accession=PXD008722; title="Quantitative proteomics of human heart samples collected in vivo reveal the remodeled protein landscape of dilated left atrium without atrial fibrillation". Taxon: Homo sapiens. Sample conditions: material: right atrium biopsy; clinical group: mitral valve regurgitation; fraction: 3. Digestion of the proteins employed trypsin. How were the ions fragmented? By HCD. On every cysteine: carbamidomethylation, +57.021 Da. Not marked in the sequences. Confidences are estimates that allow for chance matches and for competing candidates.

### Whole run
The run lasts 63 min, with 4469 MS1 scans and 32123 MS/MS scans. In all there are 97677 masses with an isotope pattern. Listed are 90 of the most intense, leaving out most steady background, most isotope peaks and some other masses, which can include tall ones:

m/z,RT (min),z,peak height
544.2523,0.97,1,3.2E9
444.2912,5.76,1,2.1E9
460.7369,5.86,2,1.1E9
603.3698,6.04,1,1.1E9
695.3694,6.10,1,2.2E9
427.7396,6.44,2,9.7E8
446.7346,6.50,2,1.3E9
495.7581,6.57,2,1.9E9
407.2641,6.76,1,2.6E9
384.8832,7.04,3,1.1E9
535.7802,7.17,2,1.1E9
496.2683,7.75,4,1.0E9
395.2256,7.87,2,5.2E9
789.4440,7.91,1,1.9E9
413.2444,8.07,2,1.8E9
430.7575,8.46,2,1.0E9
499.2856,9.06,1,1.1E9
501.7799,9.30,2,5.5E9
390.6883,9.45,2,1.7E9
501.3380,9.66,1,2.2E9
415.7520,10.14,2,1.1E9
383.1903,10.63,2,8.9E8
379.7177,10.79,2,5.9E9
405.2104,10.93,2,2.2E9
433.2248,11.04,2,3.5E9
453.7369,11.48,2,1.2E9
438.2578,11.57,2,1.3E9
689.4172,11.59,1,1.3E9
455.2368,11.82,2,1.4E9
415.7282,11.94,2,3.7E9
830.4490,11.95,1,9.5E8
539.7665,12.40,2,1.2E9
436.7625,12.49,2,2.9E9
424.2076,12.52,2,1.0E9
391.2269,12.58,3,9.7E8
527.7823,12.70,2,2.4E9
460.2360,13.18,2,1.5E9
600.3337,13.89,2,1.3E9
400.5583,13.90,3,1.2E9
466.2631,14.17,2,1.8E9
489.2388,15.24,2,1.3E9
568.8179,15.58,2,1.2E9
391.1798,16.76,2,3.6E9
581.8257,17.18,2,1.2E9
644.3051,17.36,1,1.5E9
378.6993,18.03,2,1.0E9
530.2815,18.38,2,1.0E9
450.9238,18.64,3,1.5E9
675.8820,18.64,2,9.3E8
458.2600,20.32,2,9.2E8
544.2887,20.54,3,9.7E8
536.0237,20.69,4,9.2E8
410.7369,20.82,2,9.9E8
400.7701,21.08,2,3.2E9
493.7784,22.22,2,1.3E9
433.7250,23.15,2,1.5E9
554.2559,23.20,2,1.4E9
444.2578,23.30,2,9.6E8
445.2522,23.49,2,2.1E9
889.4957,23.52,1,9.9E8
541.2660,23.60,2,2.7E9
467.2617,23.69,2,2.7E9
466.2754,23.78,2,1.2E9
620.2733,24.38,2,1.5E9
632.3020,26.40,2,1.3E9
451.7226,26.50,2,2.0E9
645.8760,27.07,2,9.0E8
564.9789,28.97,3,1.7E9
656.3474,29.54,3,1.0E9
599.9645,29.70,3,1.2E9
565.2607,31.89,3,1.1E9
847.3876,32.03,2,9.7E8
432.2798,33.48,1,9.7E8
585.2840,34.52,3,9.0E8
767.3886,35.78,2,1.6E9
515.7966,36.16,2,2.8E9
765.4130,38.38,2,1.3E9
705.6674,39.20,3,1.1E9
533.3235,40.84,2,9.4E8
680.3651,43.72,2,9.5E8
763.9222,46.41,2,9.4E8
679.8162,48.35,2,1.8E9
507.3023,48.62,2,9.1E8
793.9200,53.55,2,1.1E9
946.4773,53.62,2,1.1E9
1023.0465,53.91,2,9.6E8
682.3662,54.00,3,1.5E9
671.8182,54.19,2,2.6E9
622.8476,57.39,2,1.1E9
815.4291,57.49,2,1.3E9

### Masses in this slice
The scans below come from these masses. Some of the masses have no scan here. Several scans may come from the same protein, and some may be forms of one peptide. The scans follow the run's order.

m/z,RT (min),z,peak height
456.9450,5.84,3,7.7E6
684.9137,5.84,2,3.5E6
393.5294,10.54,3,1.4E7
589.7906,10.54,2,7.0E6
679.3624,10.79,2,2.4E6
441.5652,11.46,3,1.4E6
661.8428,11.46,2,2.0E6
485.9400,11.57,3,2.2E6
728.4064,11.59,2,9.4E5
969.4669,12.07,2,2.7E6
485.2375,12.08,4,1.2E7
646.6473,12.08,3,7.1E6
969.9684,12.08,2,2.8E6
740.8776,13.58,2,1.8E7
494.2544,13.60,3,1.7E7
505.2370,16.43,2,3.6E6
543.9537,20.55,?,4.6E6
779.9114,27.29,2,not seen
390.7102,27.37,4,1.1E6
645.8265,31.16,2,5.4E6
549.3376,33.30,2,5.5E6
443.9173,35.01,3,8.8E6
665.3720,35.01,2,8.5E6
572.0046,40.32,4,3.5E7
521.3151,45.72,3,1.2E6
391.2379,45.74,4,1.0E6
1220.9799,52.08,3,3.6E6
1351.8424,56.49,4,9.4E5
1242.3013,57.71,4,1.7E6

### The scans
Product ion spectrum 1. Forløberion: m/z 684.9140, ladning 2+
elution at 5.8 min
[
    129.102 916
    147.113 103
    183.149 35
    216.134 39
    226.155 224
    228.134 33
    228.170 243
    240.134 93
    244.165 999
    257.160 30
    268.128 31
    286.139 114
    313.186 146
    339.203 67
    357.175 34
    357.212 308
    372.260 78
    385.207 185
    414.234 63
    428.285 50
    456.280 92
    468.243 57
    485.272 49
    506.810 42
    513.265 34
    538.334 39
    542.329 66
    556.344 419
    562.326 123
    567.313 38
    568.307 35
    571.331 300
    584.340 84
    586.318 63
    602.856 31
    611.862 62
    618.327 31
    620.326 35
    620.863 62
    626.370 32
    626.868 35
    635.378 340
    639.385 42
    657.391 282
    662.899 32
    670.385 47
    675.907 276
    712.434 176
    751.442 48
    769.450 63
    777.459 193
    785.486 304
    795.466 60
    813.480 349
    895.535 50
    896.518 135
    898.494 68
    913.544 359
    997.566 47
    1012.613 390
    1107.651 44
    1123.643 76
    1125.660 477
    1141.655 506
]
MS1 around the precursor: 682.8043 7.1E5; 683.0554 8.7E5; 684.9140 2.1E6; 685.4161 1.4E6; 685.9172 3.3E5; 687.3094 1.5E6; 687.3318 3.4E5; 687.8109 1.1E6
Best candidate: VKEVQKTPSKPK
Conf.: secure
Alternatives: none
Peak identities: 147.113 [y(1)] | 244.165 [y(2)] | 372.260 [y(3)] | 556.344 [y(5)] | 657.391 [y(6)] | 785.486 [y(7)] | 913.544 [y(8)] | 1012.613 [y(9)] | 506.810 [y(9)^2+] | 1141.655 [y(10)] | 571.331 [y(10)^2+] | 635.378 [y(11)^2+] | 228.170 [b(2)] | 357.212 [b(3)] | 456.280 [b(4)] | 584.340 [b(5)] | 712.434 [b(6)] | 813.480 [b(7)] | 997.566 [b(9)] | 1125.660 [b(10)] | 611.862 [b(11)^2+] | 129.102 [y(1)-18] | 226.155 [y(2)-18] | 538.334 [y(5)-18] | 639.385 [y(6)-18] | 895.535 [y(8)-18] | 896.518 [y(8)-17] | 1123.643 [y(10)-18] | 562.326 [y(10)-18^2+] | 626.370 [y(11)-18^2+] | 626.868 [y(11)-17^2+] | 339.203 [b(3)-18] | 567.313 [b(5)-17] | 795.466 [b(7)-18] | 1107.651 [b(10)-18] | 602.856 [b(11)-18^2+] | 428.285 [a(4)] | 675.907 [prec-18^2+] | 216.134 [int(SK)] | 228.134 [int(VQ)] | 257.160 [int(QK)] | 268.128 [int(TPS-18)] | 286.139 [int(TPS)] | 313.186 [int(PSK)] | 357.175 [int(EVQ)] | 414.234 [int(KTPS)] | 485.272 [int(KEVQ)]

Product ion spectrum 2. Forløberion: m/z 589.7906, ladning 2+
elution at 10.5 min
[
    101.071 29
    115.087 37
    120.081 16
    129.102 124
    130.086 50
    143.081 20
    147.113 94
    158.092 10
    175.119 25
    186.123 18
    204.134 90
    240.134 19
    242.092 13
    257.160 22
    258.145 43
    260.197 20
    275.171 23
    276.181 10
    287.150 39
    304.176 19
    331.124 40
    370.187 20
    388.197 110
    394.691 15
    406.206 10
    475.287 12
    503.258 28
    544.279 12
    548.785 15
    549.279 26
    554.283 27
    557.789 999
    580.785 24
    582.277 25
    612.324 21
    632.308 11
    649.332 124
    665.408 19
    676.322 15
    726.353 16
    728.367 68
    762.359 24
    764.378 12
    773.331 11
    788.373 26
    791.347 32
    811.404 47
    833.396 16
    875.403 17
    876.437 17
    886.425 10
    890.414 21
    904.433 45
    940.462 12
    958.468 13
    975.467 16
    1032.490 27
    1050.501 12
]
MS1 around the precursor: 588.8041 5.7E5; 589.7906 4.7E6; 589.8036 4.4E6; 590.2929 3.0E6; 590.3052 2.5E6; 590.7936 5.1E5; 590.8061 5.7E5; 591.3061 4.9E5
Best candidate: FRM[Oxidation]PQPSSGR
Conf.: probable
Alternatives: none
Peak identities: 175.119 [y(1)] | 406.206 [y(4)] | 503.258 [y(5)] | 728.367 [y(7)] | 875.403 [y(8)] | 304.176 [b(2)] | 676.322 [b(5)] | 158.092 [y(1)-17] | 388.197 [y(4)-18] | 811.404 [y(8)-64] | 287.150 [b(2)-17] | 612.324 [b(5)-64] | 940.462 [b(9)-64] | 276.181 [a(2)] | 557.789 [prec-64^2+] | 580.785 [prec-18^2+] | 101.071 [Imm-Q] | 120.081 [Imm-F]

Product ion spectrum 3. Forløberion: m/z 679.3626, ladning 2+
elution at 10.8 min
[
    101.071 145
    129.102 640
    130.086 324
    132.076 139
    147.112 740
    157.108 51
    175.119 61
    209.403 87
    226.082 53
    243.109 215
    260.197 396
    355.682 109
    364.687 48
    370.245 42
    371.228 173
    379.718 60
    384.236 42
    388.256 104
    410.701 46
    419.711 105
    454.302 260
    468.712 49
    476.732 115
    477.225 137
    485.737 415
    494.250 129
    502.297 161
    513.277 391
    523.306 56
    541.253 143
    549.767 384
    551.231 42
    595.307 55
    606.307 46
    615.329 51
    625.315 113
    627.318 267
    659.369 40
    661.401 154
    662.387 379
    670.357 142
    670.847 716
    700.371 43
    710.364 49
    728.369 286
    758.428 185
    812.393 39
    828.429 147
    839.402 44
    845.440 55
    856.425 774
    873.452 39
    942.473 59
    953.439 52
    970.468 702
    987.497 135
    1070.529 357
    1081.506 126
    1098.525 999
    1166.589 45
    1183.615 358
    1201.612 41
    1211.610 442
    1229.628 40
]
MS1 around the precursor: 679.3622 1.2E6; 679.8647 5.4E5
Best candidate: RNLENTQNQIK
Conf.: secure
Alternatives: none
Peak identities: 147.112 [y(1)] | 260.197 [y(2)] | 388.256 [y(3)] | 502.297 [y(4)] | 845.440 [y(7)] | 1201.612 [y(10)] | 384.236 [b(3)] | 513.277 [b(4)] | 627.318 [b(5)] | 728.369 [b(6)] | 364.687 [b(6)^2+] | 856.425 [b(7)] | 970.468 [b(8)] | 485.737 [b(8)^2+] | 1098.525 [b(9)] | 549.767 [b(9)^2+] | 1211.610 [b(10)] | 606.307 [b(10)^2+] | 129.102 [y(1)-18] | 130.086 [y(1)-17] | 370.245 [y(3)-18] | 371.228 [y(3)-17] | 1183.615 [y(10)-18] | 355.682 [b(6)-18^2+] | 839.402 [b(7)-17] | 419.711 [b(7)-18^2+] | 953.439 [b(8)-17] | 476.732 [b(8)-18^2+] | 477.225 [b(8)-17^2+] | 1081.506 [b(9)-17] | 541.253 [b(9)-17^2+] | 700.371 [a(6)] | 828.429 [a(7)] | 942.473 [a(8)] | 1070.529 [a(9)] | 670.357 [prec-18^2+] | 670.847 [prec-17^2+] | 243.109 [int(QN)] | 101.071 [Imm-Q]

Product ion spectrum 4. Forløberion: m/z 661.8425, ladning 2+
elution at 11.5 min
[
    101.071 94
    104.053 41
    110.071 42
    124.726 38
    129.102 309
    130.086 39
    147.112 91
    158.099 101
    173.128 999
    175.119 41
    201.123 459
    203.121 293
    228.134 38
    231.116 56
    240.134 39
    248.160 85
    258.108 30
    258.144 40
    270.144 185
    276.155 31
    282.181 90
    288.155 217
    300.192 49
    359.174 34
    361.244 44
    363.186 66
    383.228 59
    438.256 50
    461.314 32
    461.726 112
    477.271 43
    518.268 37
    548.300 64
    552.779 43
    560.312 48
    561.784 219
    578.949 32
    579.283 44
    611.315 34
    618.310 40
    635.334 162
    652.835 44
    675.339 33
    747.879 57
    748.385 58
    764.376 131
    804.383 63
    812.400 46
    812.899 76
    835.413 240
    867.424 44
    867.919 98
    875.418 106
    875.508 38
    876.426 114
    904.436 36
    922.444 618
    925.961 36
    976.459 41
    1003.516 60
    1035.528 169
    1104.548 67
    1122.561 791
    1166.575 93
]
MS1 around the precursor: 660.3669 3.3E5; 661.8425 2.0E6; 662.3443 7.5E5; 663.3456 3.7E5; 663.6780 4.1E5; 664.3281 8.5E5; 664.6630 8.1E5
Best candidate: TVSLSAESGKSEK
Conf.: secure
Alternatives: none
Peak identities: 147.112 [y(1)] | 276.155 [y(2)] | 363.186 [y(3)] | 548.300 [y(5)] | 635.334 [y(6)] | 764.376 [y(7)] | 835.413 [y(8)] | 922.444 [y(9)] | 461.726 [y(9)^2+] | 1035.528 [y(10)] | 518.268 [y(10)^2+] | 1122.561 [y(11)] | 561.784 [y(11)^2+] | 611.315 [y(12)^2+] | 201.123 [b(2)] | 288.155 [b(3)] | 129.102 [y(1)-18] | 130.086 [y(1)-17] | 258.144 [y(2)-18] | 618.310 [y(6)-17] | 904.436 [y(9)-18] | 1104.548 [y(11)-18] | 552.779 [y(11)-18^2+] | 270.144 [b(3)-18] | 383.228 [b(4)-18] | 173.128 [a(2)] | 652.835 [prec-18^2+] | 282.181 [int(VSL-18)] | 300.192 [int(VSL)]

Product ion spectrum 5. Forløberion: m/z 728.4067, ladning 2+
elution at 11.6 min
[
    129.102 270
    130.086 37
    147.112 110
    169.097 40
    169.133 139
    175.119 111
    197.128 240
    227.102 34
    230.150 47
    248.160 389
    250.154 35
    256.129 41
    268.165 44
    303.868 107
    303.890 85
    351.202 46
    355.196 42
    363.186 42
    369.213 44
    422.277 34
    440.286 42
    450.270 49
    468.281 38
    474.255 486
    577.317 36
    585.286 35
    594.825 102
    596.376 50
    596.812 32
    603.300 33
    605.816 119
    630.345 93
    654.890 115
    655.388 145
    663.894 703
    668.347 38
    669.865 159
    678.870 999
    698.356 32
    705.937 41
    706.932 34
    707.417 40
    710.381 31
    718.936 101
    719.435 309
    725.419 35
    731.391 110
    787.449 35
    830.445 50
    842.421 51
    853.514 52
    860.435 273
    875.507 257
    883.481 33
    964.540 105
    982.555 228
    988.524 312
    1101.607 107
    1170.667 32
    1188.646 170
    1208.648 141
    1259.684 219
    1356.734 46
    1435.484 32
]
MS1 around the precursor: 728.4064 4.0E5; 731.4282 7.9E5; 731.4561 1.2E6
Best candidate: VPASLKEKEPETK
Conf.: secure
Alternatives: none
Peak identities: 147.112 [y(1)] | 248.160 [y(2)] | 474.255 [y(4)] | 603.300 [y(5)] | 731.391 [y(6)] | 860.435 [y(7)] | 988.524 [y(8)] | 1101.607 [y(9)] | 1188.646 [y(10)] | 594.825 [y(10)^2+] | 1259.684 [y(11)] | 630.345 [y(11)^2+] | 1356.734 [y(12)] | 678.870 [y(12)^2+] | 197.128 [b(2)] | 268.165 [b(3)] | 355.196 [b(4)] | 468.281 [b(5)] | 596.376 [b(6)] | 725.419 [b(7)] | 853.514 [b(8)] | 982.555 [b(9)] | 1208.648 [b(11)] | 129.102 [y(1)-18] | 130.086 [y(1)-17] | 230.150 [y(2)-18] | 585.286 [y(5)-18] | 842.421 [y(7)-18] | 669.865 [y(12)-18^2+] | 250.154 [b(3)-18] | 450.270 [b(5)-18] | 964.540 [b(9)-18] | 169.133 [a(2)] | 440.286 [a(5)] | 169.097 [int(PA)] | 227.102 [int(EP)] | 256.129 [int(PAS)] | 369.213 [int(PASL)]

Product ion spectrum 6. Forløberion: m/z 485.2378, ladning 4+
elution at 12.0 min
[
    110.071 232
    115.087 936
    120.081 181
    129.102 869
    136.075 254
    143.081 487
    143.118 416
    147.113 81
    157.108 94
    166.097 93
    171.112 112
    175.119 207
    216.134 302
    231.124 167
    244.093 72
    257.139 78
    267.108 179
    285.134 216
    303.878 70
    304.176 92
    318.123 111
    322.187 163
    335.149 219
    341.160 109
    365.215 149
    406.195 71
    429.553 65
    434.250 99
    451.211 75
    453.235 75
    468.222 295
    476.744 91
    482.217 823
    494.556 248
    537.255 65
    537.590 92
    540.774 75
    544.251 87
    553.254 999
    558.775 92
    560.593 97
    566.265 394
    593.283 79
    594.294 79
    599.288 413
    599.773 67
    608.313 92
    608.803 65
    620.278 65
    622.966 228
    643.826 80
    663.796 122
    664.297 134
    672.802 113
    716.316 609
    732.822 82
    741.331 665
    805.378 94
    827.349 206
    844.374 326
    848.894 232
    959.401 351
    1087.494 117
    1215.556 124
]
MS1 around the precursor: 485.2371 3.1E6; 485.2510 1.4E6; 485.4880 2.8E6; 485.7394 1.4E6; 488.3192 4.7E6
Best candidate: AAVSKHEQKDQYAFCR
Conf.: secure
Alternatives: none
Peak identities: 175.119 [y(1)] | 335.149 [y(2)] | 482.217 [y(3)] | 553.254 [y(4)] | 716.316 [y(5)] | 844.374 [y(6)] | 959.401 [y(7)] | 1087.494 [y(8)] | 544.251 [y(8)^2+] | 1215.556 [y(9)] | 672.802 [y(10)^2+] | 741.331 [y(11)^2+] | 494.556 [y(11)^3+] | 805.378 [y(12)^2+] | 537.255 [y(12)^3+] | 848.894 [y(13)^2+] | 566.265 [y(13)^3+] | 599.288 [y(14)^3+] | 622.966 [y(15)^3+] | 143.081 [b(2)] | 157.108 [y(1)-18] | 318.123 [y(2)-17] | 827.349 [y(6)-17] | 599.773 [y(9)-17^2+] | 663.796 [y(10)-18^2+] | 732.822 [y(11)-17^2+] | 115.087 [a(2)] | 143.118 [int(AV-28)] | 171.112 [int(AV)] | 216.134 [int(SK)] | 244.093 [int(DQ)] | 267.108 [int(HE)] | 110.071 [Imm-H] | 120.081 [Imm-F] | 136.075 [Imm-Y] | 537.590 [y(12)^3+ isotope] | 664.297 [y(10)-18^2+ isotope]

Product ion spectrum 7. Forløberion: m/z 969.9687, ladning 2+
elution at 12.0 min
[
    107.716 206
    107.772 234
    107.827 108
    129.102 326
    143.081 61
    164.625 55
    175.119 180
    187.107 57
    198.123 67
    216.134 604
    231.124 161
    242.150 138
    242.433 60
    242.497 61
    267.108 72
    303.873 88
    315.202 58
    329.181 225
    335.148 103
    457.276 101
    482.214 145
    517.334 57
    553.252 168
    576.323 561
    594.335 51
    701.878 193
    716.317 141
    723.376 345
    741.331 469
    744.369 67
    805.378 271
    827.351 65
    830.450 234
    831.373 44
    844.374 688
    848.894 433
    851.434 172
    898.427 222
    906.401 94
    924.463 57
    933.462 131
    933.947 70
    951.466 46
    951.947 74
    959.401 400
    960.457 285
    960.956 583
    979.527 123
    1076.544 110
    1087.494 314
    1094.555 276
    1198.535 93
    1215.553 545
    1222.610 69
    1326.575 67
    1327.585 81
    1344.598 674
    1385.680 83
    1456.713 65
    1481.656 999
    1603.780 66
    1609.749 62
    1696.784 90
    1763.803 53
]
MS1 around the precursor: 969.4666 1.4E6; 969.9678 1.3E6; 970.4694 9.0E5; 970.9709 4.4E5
Best candidate: AAVSKHEQKDQYAFCR isolated at M+1
Conf.: secure
Alternatives: none
Peak identities: 175.119 [y(1)] | 335.148 [y(2)] | 482.214 [y(3)] | 553.252 [y(4)] | 716.317 [y(5)] | 844.374 [y(6)] | 959.401 [y(7)] | 1087.494 [y(8)] | 1215.553 [y(9)] | 1344.598 [y(10)] | 1481.656 [y(11)] | 741.331 [y(11)^2+] | 1609.749 [y(12)] | 805.378 [y(12)^2+] | 1696.784 [y(13)] | 848.894 [y(13)^2+] | 898.427 [y(14)^2+] | 933.947 [y(15)^2+] | 143.081 [b(2)] | 242.150 [b(3)] | 329.181 [b(4)] | 457.276 [b(5)] | 594.335 [b(6)] | 723.376 [b(7)] | 851.434 [b(8)] | 979.527 [b(9)] | 1094.555 [b(10)] | 1222.610 [b(11)] | 1385.680 [b(12)] | 1456.713 [b(13)] | 1603.780 [b(14)] | 1763.803 [b(15)] | 827.351 [y(6)-17] | 1198.535 [y(9)-17] | 1326.575 [y(10)-18] | 576.323 [b(6)-18] | 1076.544 [b(10)-18] | 960.457 [prec-18^2+] | 960.956 [prec-17^2+] | 187.107 [int(VS)] | 198.123 [int(SK-18)] | 216.134 [int(SK)] | 267.108 [int(HE)] | 315.202 [int(VSK)] | 1327.585 [y(10)-18 isotope]

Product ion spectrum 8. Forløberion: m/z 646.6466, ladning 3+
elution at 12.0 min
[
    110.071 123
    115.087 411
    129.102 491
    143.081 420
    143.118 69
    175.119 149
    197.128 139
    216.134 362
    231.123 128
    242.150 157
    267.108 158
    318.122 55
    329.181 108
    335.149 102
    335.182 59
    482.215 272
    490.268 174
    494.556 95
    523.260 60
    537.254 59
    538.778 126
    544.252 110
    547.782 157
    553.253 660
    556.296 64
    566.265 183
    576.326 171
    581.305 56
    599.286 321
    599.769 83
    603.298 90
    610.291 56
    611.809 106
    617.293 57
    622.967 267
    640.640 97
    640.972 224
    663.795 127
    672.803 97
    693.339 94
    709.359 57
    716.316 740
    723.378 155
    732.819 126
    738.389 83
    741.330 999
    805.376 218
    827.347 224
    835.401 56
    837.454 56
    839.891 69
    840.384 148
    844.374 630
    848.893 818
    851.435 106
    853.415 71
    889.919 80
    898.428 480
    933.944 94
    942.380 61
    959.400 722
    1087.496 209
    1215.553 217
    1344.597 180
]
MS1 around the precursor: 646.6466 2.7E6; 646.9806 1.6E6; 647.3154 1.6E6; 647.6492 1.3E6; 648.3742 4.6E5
Same neutral mass as scan 6, in a different charge state and at about the same time. Recurring here: that scan's y(9), y(10)^2+, y(11)^2+, y(12)^2+, y(13)^2+, y(13)^3+, y(14)^3+ and y(15)^3+.
Best candidate: AAVSKHEQKDQYAFCR
Conf.: secure
Alternatives: none
Peak identities: 175.119 [y(1)] | 335.149 [y(2)] | 482.215 [y(3)] | 553.253 [y(4)] | 716.316 [y(5)] | 844.374 [y(6)] | 959.400 [y(7)] | 1087.496 [y(8)] | 544.252 [y(8)^2+] | 1215.553 [y(9)] | 1344.597 [y(10)] | 672.803 [y(10)^2+] | 741.330 [y(11)^2+] | 805.376 [y(12)^2+] | 848.893 [y(13)^2+] | 566.265 [y(13)^3+] | 898.428 [y(14)^2+] | 599.286 [y(14)^3+] | 933.944 [y(15)^2+] | 622.967 [y(15)^3+] | 143.081 [b(2)] | 242.150 [b(3)] | 329.181 [b(4)] | 723.378 [b(7)] | 851.435 [b(8)] | 490.268 [b(9)^2+] | 547.782 [b(10)^2+] | 611.809 [b(11)^2+] | 693.339 [b(12)^2+] | 318.122 [y(2)-17] | 827.347 [y(6)-17] | 942.380 [y(7)-17] | 599.769 [y(9)-17^2+] | 663.795 [y(10)-18^2+] | 732.819 [y(11)-17^2+] | 839.891 [y(13)-18^2+] | 840.384 [y(13)-17^2+] | 889.919 [y(14)-17^2+] | 576.326 [b(6)-18] | 538.778 [b(10)-18^2+] | 603.298 [b(11)-17^2+] | 115.087 [a(2)] | 640.640 [prec-18^3+] | 640.972 [prec-17^3+] | 216.134 [int(SK)] | 267.108 [int(HE)] | 523.260 [int(KHEQ)] | 110.071 [Imm-H]

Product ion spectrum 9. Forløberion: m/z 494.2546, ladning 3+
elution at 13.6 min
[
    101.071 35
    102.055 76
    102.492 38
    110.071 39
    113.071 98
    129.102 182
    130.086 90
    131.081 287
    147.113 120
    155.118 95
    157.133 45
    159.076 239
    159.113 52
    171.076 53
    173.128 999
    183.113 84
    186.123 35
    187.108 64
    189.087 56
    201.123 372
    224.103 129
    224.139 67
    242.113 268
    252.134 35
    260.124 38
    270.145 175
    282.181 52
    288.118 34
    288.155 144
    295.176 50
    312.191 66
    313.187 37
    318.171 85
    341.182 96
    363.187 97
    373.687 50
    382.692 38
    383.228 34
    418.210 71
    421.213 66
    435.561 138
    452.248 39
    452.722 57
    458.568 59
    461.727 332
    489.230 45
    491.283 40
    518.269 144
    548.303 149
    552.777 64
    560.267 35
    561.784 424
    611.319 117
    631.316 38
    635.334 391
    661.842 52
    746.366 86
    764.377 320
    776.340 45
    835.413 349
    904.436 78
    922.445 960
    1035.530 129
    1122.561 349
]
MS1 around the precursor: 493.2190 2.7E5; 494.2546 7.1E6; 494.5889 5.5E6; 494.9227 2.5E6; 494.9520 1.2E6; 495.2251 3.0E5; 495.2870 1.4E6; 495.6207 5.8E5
Against scan 4, this peptide measures about 158.07 Da heavier. Recurring here: that scan's y(8), y(9), y(9)^2+, y(10), y(10)^2+, y(11), y(11)^2+ and y(12)^2+.
Best candidate: ASTVSLSAESGKSEK
Conf.: secure
Alternatives: none
Peak identities: 147.113 [y(1)] | 363.187 [y(3)] | 491.283 [y(4)] | 548.303 [y(5)] | 635.334 [y(6)] | 318.171 [y(6)^2+] | 764.377 [y(7)] | 382.692 [y(7)^2+] | 835.413 [y(8)] | 418.210 [y(8)^2+] | 922.445 [y(9)] | 461.727 [y(9)^2+] | 1035.530 [y(10)] | 518.269 [y(10)^2+] | 1122.561 [y(11)] | 561.784 [y(11)^2+] | 611.319 [y(12)^2+] | 661.842 [y(13)^2+] | 159.076 [b(2)] | 260.124 [b(3)] | 129.102 [y(1)-18] | 130.086 [y(1)-17] | 746.366 [y(7)-18] | 373.687 [y(7)-18^2+] | 904.436 [y(9)-18] | 452.722 [y(9)-18^2+] | 552.777 [y(11)-18^2+] | 242.113 [b(3)-18] | 341.182 [b(4)-18] | 131.081 [a(2)] | 159.113 [int(VS-28)] | 171.076 [int(ST-18)] | 173.128 [int(TV-28)] | 183.113 [int(TV-18)] | 186.123 [int(GK)] | 187.108 [int(VS)] | 189.087 [int(ST)] | 201.123 [int(TV)] | 270.145 [int(STV-18)] | 288.118 [int(SAE)] | 288.155 [int(STV)] | 102.055 [Imm-E]

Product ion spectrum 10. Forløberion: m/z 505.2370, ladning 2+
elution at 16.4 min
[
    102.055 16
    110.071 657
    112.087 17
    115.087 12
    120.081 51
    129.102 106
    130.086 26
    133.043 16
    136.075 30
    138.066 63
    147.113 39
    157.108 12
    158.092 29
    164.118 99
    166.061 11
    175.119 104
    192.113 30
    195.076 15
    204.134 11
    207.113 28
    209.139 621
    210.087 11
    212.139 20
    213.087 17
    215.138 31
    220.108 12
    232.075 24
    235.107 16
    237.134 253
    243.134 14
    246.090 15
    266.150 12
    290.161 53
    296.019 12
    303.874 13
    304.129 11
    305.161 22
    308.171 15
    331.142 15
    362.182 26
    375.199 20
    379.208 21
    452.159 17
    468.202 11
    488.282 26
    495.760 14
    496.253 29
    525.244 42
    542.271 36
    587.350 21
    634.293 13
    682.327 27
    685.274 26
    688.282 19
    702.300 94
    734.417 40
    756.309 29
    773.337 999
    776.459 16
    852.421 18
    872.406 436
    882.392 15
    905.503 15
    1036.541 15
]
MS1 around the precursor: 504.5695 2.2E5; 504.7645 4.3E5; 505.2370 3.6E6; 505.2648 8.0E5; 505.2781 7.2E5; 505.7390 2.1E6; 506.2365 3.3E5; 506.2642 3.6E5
Best candidate: HVACYGFR
Conf.: secure
Alternatives: none
Peak identities: 175.119 [y(1)] | 379.208 [y(3)] | 542.271 [y(4)] | 702.300 [y(5)] | 773.337 [y(6)] | 872.406 [y(7)] | 237.134 [b(2)] | 308.171 [b(3)] | 468.202 [b(4)] | 688.282 [b(6)] | 157.108 [y(1)-18] | 158.092 [y(1)-17] | 305.161 [y(2)-17] | 362.182 [y(3)-17] | 525.244 [y(4)-17] | 685.274 [y(5)-17] | 756.309 [y(6)-17] | 290.161 [b(3)-18] | 209.139 [a(2)] | 232.075 [int(AC)] | 331.142 [int(VAC)] | 452.159 [int(ACYG)] | 110.071 [Imm-H] | 112.087 [Imm-R-17] | 120.081 [Imm-F] | 133.043 [Imm-C(cam)] | 136.075 [Imm-Y]

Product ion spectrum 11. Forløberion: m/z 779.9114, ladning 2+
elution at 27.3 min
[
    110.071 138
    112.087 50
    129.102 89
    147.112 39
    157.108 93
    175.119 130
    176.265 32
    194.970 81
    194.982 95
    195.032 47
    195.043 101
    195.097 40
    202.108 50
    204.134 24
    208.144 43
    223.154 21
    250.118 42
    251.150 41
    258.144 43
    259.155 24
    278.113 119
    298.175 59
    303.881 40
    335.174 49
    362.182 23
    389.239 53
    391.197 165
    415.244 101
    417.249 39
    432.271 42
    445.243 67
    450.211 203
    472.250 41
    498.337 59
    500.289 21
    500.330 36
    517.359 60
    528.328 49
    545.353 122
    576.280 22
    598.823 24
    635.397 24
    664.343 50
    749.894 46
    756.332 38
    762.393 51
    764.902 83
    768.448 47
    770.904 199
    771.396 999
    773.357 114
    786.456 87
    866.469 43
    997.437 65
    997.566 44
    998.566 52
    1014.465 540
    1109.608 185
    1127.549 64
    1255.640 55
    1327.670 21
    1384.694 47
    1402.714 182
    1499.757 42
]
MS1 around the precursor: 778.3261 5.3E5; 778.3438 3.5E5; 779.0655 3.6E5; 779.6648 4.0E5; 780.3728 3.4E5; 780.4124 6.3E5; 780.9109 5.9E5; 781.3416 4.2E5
Best candidate: RFKIPGSPPESMGR
Conf.: secure
Alternatives: none
Peak identities: 175.119 [y(1)] | 450.211 [y(4)] | 773.357 [y(7)] | 1014.465 [y(10)] | 1127.549 [y(11)] | 1255.640 [y(12)] | 1402.714 [y(13)] | 432.271 [b(3)] | 545.353 [b(4)] | 786.456 [b(7)] | 1109.608 [b(10)] | 598.823 [b(11)^2+] | 1327.670 [b(12)] | 664.343 [b(12)^2+] | 1384.694 [b(13)] | 157.108 [y(1)-18] | 756.332 [y(7)-17] | 997.437 [y(10)-17] | 415.244 [b(3)-17] | 528.328 [b(4)-17] | 768.448 [b(7)-18] | 517.359 [a(4)] | 770.904 [prec-18^2+] | 771.396 [prec-17^2+] | 112.087 [Imm-R-17]

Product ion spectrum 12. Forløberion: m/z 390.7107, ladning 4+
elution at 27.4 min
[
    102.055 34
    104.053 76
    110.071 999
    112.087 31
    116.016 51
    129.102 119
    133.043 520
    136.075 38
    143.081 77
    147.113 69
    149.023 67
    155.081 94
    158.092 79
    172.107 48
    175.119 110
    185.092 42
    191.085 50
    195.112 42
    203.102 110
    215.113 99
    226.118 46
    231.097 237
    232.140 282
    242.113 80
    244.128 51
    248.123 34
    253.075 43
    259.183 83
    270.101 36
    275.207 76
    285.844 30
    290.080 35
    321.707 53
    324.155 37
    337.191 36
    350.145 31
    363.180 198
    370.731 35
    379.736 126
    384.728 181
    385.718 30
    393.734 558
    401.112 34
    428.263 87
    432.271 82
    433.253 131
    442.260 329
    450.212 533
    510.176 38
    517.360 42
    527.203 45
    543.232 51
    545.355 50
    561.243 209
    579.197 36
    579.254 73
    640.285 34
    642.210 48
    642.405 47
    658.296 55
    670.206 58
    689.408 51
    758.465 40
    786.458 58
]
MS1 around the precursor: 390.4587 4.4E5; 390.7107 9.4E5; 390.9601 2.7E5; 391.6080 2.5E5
Best candidate: RFKIPGSPPESMGR isolated at M+1
Conf.: secure
Alternatives: none
Peak identities: 175.119 [y(1)] | 232.140 [y(2)] | 363.180 [y(3)] | 450.212 [y(4)] | 579.254 [y(5)] | 432.271 [b(3)] | 545.355 [b(4)] | 642.405 [b(5)] | 321.707 [b(5)^2+] | 786.458 [b(7)] | 393.734 [b(7)^2+] | 442.260 [b(8)^2+] | 158.092 [y(1)-17] | 215.113 [y(2)-17] | 561.243 [y(5)-18] | 658.296 [y(6)-18] | 384.728 [b(7)-18^2+] | 433.253 [b(8)-18^2+] | 517.360 [a(4)] | 758.465 [a(7)] | 155.081 [int(PG)] | 185.092 [int(SP)] | 195.112 [int(PP)] | 242.113 [int(PGS)] | 324.155 [int(PPE)] | 102.055 [Imm-E] | 104.053 [Imm-M] | 112.087 [Imm-R-17]

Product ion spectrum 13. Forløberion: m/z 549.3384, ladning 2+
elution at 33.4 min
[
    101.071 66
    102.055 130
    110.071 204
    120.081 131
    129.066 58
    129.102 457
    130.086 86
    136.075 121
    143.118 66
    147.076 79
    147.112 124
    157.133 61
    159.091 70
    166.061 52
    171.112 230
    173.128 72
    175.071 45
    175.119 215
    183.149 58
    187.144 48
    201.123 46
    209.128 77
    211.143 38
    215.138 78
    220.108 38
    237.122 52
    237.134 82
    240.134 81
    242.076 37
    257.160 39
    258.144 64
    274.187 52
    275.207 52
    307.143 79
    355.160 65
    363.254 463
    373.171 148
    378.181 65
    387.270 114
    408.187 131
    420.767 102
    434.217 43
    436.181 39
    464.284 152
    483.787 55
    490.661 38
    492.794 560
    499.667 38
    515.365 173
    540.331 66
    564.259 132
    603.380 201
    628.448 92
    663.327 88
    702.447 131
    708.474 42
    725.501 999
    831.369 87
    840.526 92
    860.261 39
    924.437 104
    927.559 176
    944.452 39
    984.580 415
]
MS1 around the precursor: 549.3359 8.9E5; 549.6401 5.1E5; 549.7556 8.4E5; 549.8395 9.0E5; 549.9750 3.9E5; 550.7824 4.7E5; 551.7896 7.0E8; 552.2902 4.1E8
Best candidate: IGSDPLKLVR
Conf.: secure
Alternatives: none
Peak identities: 175.119 [y(1)] | 274.187 [y(2)] | 387.270 [y(3)] | 515.365 [y(4)] | 628.448 [y(5)] | 725.501 [y(6)] | 363.254 [y(6)^2+] | 840.526 [y(7)] | 420.767 [y(7)^2+] | 927.559 [y(8)] | 464.284 [y(8)^2+] | 984.580 [y(9)] | 492.794 [y(9)^2+] | 171.112 [b(2)] | 258.144 [b(3)] | 373.171 [b(4)] | 257.160 [y(2)-17] | 708.474 [y(6)-17] | 483.787 [y(9)-18^2+] | 240.134 [b(3)-18] | 355.160 [b(4)-18] | 143.118 [a(2)] | 540.331 [prec-18^2+] | 183.149 [int(PL-28)] | 211.143 [int(PL)]

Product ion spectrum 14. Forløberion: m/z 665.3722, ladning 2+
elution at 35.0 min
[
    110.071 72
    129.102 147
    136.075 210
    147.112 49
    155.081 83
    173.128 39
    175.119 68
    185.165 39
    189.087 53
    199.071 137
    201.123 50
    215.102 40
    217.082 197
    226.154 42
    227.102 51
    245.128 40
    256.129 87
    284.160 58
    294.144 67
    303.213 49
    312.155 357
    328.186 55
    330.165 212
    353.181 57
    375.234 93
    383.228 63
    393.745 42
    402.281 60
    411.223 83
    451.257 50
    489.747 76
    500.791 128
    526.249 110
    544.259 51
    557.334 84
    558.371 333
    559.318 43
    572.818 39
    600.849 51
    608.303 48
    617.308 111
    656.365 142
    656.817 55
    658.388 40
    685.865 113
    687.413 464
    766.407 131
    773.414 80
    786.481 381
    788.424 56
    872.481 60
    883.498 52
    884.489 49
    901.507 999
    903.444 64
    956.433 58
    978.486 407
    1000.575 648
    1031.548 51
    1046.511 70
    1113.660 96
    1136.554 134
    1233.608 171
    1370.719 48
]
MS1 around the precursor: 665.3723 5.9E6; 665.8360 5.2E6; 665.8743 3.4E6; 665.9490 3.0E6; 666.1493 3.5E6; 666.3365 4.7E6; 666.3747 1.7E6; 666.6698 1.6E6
Best candidate: ESIVDVEGVVRK
Conf.: secure
Alternatives: none
Peak identities: 147.112 [y(1)] | 303.213 [y(2)] | 402.281 [y(3)] | 558.371 [y(5)] | 687.413 [y(6)] | 786.481 [y(7)] | 393.745 [y(7)^2+] | 901.507 [y(8)] | 451.257 [y(8)^2+] | 1000.575 [y(9)] | 500.791 [y(9)^2+] | 1113.660 [y(10)] | 557.334 [y(10)^2+] | 600.849 [y(11)^2+] | 217.082 [b(2)] | 330.165 [b(3)] | 544.259 [b(5)] | 129.102 [y(1)-18] | 883.498 [y(8)-18] | 884.489 [y(8)-17] | 199.071 [b(2)-18] | 312.155 [b(3)-18] | 411.223 [b(4)-18] | 526.249 [b(5)-18] | 189.087 [a(2)] | 656.365 [prec-18^2+] | 173.128 [int(SI-28)] | 201.123 [int(SI)] | 215.102 [int(VD)] | 328.186 [int(IVD)]

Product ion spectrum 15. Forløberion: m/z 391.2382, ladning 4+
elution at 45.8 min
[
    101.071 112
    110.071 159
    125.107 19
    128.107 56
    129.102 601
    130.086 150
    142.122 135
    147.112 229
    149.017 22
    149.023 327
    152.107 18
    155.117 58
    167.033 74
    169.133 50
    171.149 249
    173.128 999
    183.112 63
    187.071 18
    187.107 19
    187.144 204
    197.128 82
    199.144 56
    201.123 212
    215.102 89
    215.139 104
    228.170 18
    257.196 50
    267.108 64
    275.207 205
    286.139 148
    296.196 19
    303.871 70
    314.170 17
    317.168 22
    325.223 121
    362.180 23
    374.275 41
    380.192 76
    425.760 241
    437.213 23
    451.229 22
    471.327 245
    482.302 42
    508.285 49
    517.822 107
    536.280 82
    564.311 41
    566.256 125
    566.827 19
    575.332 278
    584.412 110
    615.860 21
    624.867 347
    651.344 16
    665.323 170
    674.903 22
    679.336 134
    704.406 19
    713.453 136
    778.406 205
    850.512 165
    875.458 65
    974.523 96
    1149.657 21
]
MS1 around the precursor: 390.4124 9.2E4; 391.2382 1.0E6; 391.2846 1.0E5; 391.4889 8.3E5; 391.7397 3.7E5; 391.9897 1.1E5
Best candidate: ITVVDALHEIPVKK
Conf.: secure
Alternatives: none
Peak identities: 147.112 [y(1)] | 275.207 [y(2)] | 374.275 [y(3)] | 471.327 [y(4)] | 584.412 [y(5)] | 713.453 [y(6)] | 850.512 [y(7)] | 425.760 [y(7)^2+] | 482.302 [y(8)^2+] | 517.822 [y(9)^2+] | 1149.657 [y(10)] | 575.332 [y(10)^2+] | 624.867 [y(11)^2+] | 215.139 [b(2)] | 129.102 [y(1)-18] | 130.086 [y(1)-17] | 257.196 [y(2)-18] | 615.860 [y(11)-18^2+] | 197.128 [b(2)-18] | 296.196 [b(3)-18] | 187.144 [a(2)] | 286.139 [int(VDA)] | 314.170 [int(VVD)] | 325.223 [int(PVK)] | 362.180 [int(LHE-18)] | 380.192 [int(LHE)] | 437.213 [int(DALH)] | 451.229 [int(ALHE)] | 110.071 [Imm-H]

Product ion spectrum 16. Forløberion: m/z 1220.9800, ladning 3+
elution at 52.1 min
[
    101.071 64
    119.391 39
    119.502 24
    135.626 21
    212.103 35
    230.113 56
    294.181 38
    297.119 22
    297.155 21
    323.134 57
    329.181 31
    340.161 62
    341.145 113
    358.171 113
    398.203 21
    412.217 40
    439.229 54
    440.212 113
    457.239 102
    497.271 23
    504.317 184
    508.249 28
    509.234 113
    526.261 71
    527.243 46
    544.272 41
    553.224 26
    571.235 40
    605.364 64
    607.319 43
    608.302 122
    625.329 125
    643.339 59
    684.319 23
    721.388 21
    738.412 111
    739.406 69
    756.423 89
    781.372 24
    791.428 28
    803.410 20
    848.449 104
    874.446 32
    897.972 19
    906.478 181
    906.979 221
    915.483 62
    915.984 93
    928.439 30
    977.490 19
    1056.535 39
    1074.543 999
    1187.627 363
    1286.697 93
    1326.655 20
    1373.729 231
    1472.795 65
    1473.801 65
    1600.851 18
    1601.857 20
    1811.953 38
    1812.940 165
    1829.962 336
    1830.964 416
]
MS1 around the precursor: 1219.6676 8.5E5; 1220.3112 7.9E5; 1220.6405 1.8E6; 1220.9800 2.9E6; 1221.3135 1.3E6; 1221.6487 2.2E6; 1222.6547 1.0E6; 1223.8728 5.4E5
Best candidate: ETLINKGFVEIQ[Deamidated]TPKIISAASEGGANVFTVSYFK isolated at M+1
Conf.: outside chance
Alternatives: ETLINKGFVEIQTPKIISAASEGGAN[Deamidated]VFTVSYFK isolated at M+1 [outside chance]; ETLINKGFVEIQTPKIISAASEGGANVFTVSYFK isolated at M+2 [outside chance]
Either deamidation, or the instrument picked a heavier isotope.
Peak identities, assuming the first: 294.181 [y(2)] | 457.239 [y(3)] | 544.272 [y(4)] | 643.339 [y(5)] | 756.423 [b(7)] | 1373.729 [b(12)] | 439.229 [y(3)-18] | 440.212 [y(3)-17] | 526.261 [y(4)-18] | 527.243 [y(4)-17] | 625.329 [y(5)-18] | 874.446 [y(7)-17] | 608.302 [y(11)-17^2+] | 738.412 [b(7)-18] | 739.406 [b(7)-17] | 212.103 [int(SAA-18)] | 230.113 [int(SAA)]

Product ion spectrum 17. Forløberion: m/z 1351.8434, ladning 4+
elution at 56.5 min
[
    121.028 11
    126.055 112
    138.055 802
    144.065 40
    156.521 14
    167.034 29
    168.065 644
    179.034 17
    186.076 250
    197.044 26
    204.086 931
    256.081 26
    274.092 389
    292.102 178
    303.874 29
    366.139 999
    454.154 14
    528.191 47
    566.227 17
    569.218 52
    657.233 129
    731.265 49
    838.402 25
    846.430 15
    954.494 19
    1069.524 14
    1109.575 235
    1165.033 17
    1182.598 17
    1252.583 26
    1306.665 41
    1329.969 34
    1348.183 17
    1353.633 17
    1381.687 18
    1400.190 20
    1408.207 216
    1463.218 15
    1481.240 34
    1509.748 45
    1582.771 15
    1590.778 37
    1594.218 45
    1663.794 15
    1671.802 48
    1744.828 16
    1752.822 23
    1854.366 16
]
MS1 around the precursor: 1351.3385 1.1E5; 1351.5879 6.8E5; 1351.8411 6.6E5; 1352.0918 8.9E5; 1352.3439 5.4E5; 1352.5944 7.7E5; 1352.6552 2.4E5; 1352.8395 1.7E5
Best candidate: no confident match

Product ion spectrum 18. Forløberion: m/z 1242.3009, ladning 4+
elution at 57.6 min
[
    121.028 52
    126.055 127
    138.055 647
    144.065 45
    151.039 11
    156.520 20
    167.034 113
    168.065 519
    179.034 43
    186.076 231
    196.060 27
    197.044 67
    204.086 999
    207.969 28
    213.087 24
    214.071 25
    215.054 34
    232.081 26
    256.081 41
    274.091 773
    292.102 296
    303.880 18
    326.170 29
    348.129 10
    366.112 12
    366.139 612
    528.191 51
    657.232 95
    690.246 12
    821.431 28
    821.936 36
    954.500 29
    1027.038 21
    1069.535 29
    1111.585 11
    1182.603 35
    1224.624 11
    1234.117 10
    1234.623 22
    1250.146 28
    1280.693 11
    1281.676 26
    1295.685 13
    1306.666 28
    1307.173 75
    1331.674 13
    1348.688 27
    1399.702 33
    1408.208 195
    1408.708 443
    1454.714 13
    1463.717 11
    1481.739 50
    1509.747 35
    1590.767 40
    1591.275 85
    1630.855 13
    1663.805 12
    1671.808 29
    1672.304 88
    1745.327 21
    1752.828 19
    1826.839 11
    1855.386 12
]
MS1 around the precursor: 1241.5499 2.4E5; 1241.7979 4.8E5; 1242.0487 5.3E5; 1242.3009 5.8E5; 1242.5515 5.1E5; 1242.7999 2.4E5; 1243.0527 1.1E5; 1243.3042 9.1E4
Best candidate: no confident match

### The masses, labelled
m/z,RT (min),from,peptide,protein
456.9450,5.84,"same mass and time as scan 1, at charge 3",VKEVQKTPSKPK,TRDN
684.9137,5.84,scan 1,VKEVQKTPSKPK,TRDN
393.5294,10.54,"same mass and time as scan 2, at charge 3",FRM[Oxidation]PQPSSGR,NDUFV3
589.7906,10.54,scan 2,FRM[Oxidation]PQPSSGR,NDUFV3
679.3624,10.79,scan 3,RNLENTQNQIK,UACA
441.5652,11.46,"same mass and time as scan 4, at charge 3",TVSLSAESGKSEK,NDUFV3
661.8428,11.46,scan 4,TVSLSAESGKSEK,NDUFV3
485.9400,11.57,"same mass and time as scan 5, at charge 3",VPASLKEKEPETK,TRDN
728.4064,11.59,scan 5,VPASLKEKEPETK,TRDN
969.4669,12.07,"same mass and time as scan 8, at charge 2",AAVSKHEQKDQYAFCR,TRDN
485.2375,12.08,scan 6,AAVSKHEQKDQYAFCR,TRDN
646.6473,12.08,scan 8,AAVSKHEQKDQYAFCR,TRDN
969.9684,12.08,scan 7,AAVSKHEQKDQYAFCR isolated at M+1,TRDN
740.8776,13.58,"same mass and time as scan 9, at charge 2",ASTVSLSAESGKSEK,NDUFV3
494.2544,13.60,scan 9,ASTVSLSAESGKSEK,NDUFV3
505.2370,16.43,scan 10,HVACYGFR,PTK2
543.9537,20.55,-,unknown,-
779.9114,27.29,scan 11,RFKIPGSPPESMGR,GDI2
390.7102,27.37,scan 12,RFKIPGSPPESMGR isolated at M+1,GDI2
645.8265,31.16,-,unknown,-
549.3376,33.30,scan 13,IGSDPLKLVR,TRDN
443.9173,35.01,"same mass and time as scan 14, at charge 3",ESIVDVEGVVRK,DARS1
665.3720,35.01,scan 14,ESIVDVEGVVRK,DARS1
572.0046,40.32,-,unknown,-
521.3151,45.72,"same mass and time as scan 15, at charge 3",ITVVDALHEIPVKK,IGFBP7
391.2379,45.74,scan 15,ITVVDALHEIPVKK,IGFBP7
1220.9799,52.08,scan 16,ETLINKGFVEIQ[Deamidated]TPKIISAASEGGANVFTVSYFK isolated at M+1 (only a guess),"DARS1, if the peptide is right"
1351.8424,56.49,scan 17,unknown,-
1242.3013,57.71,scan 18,unknown,-

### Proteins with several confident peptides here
- Scans 1, 5, 6, 7, 8 and 13: 4 peptides of Triadin (TRDN, Q13061). These scans cover residues 84-93, 237-248, 256-271 and 483-495 of its 729 residues.
- Scans 2, 4 and 9: 3 peptides of NADH dehydrogenase [ubiquinone] flavoprotein 3, mitochondrial (NDUFV3, P56181). These scans cover residues 29-43 and 94-103 of its 108 residues.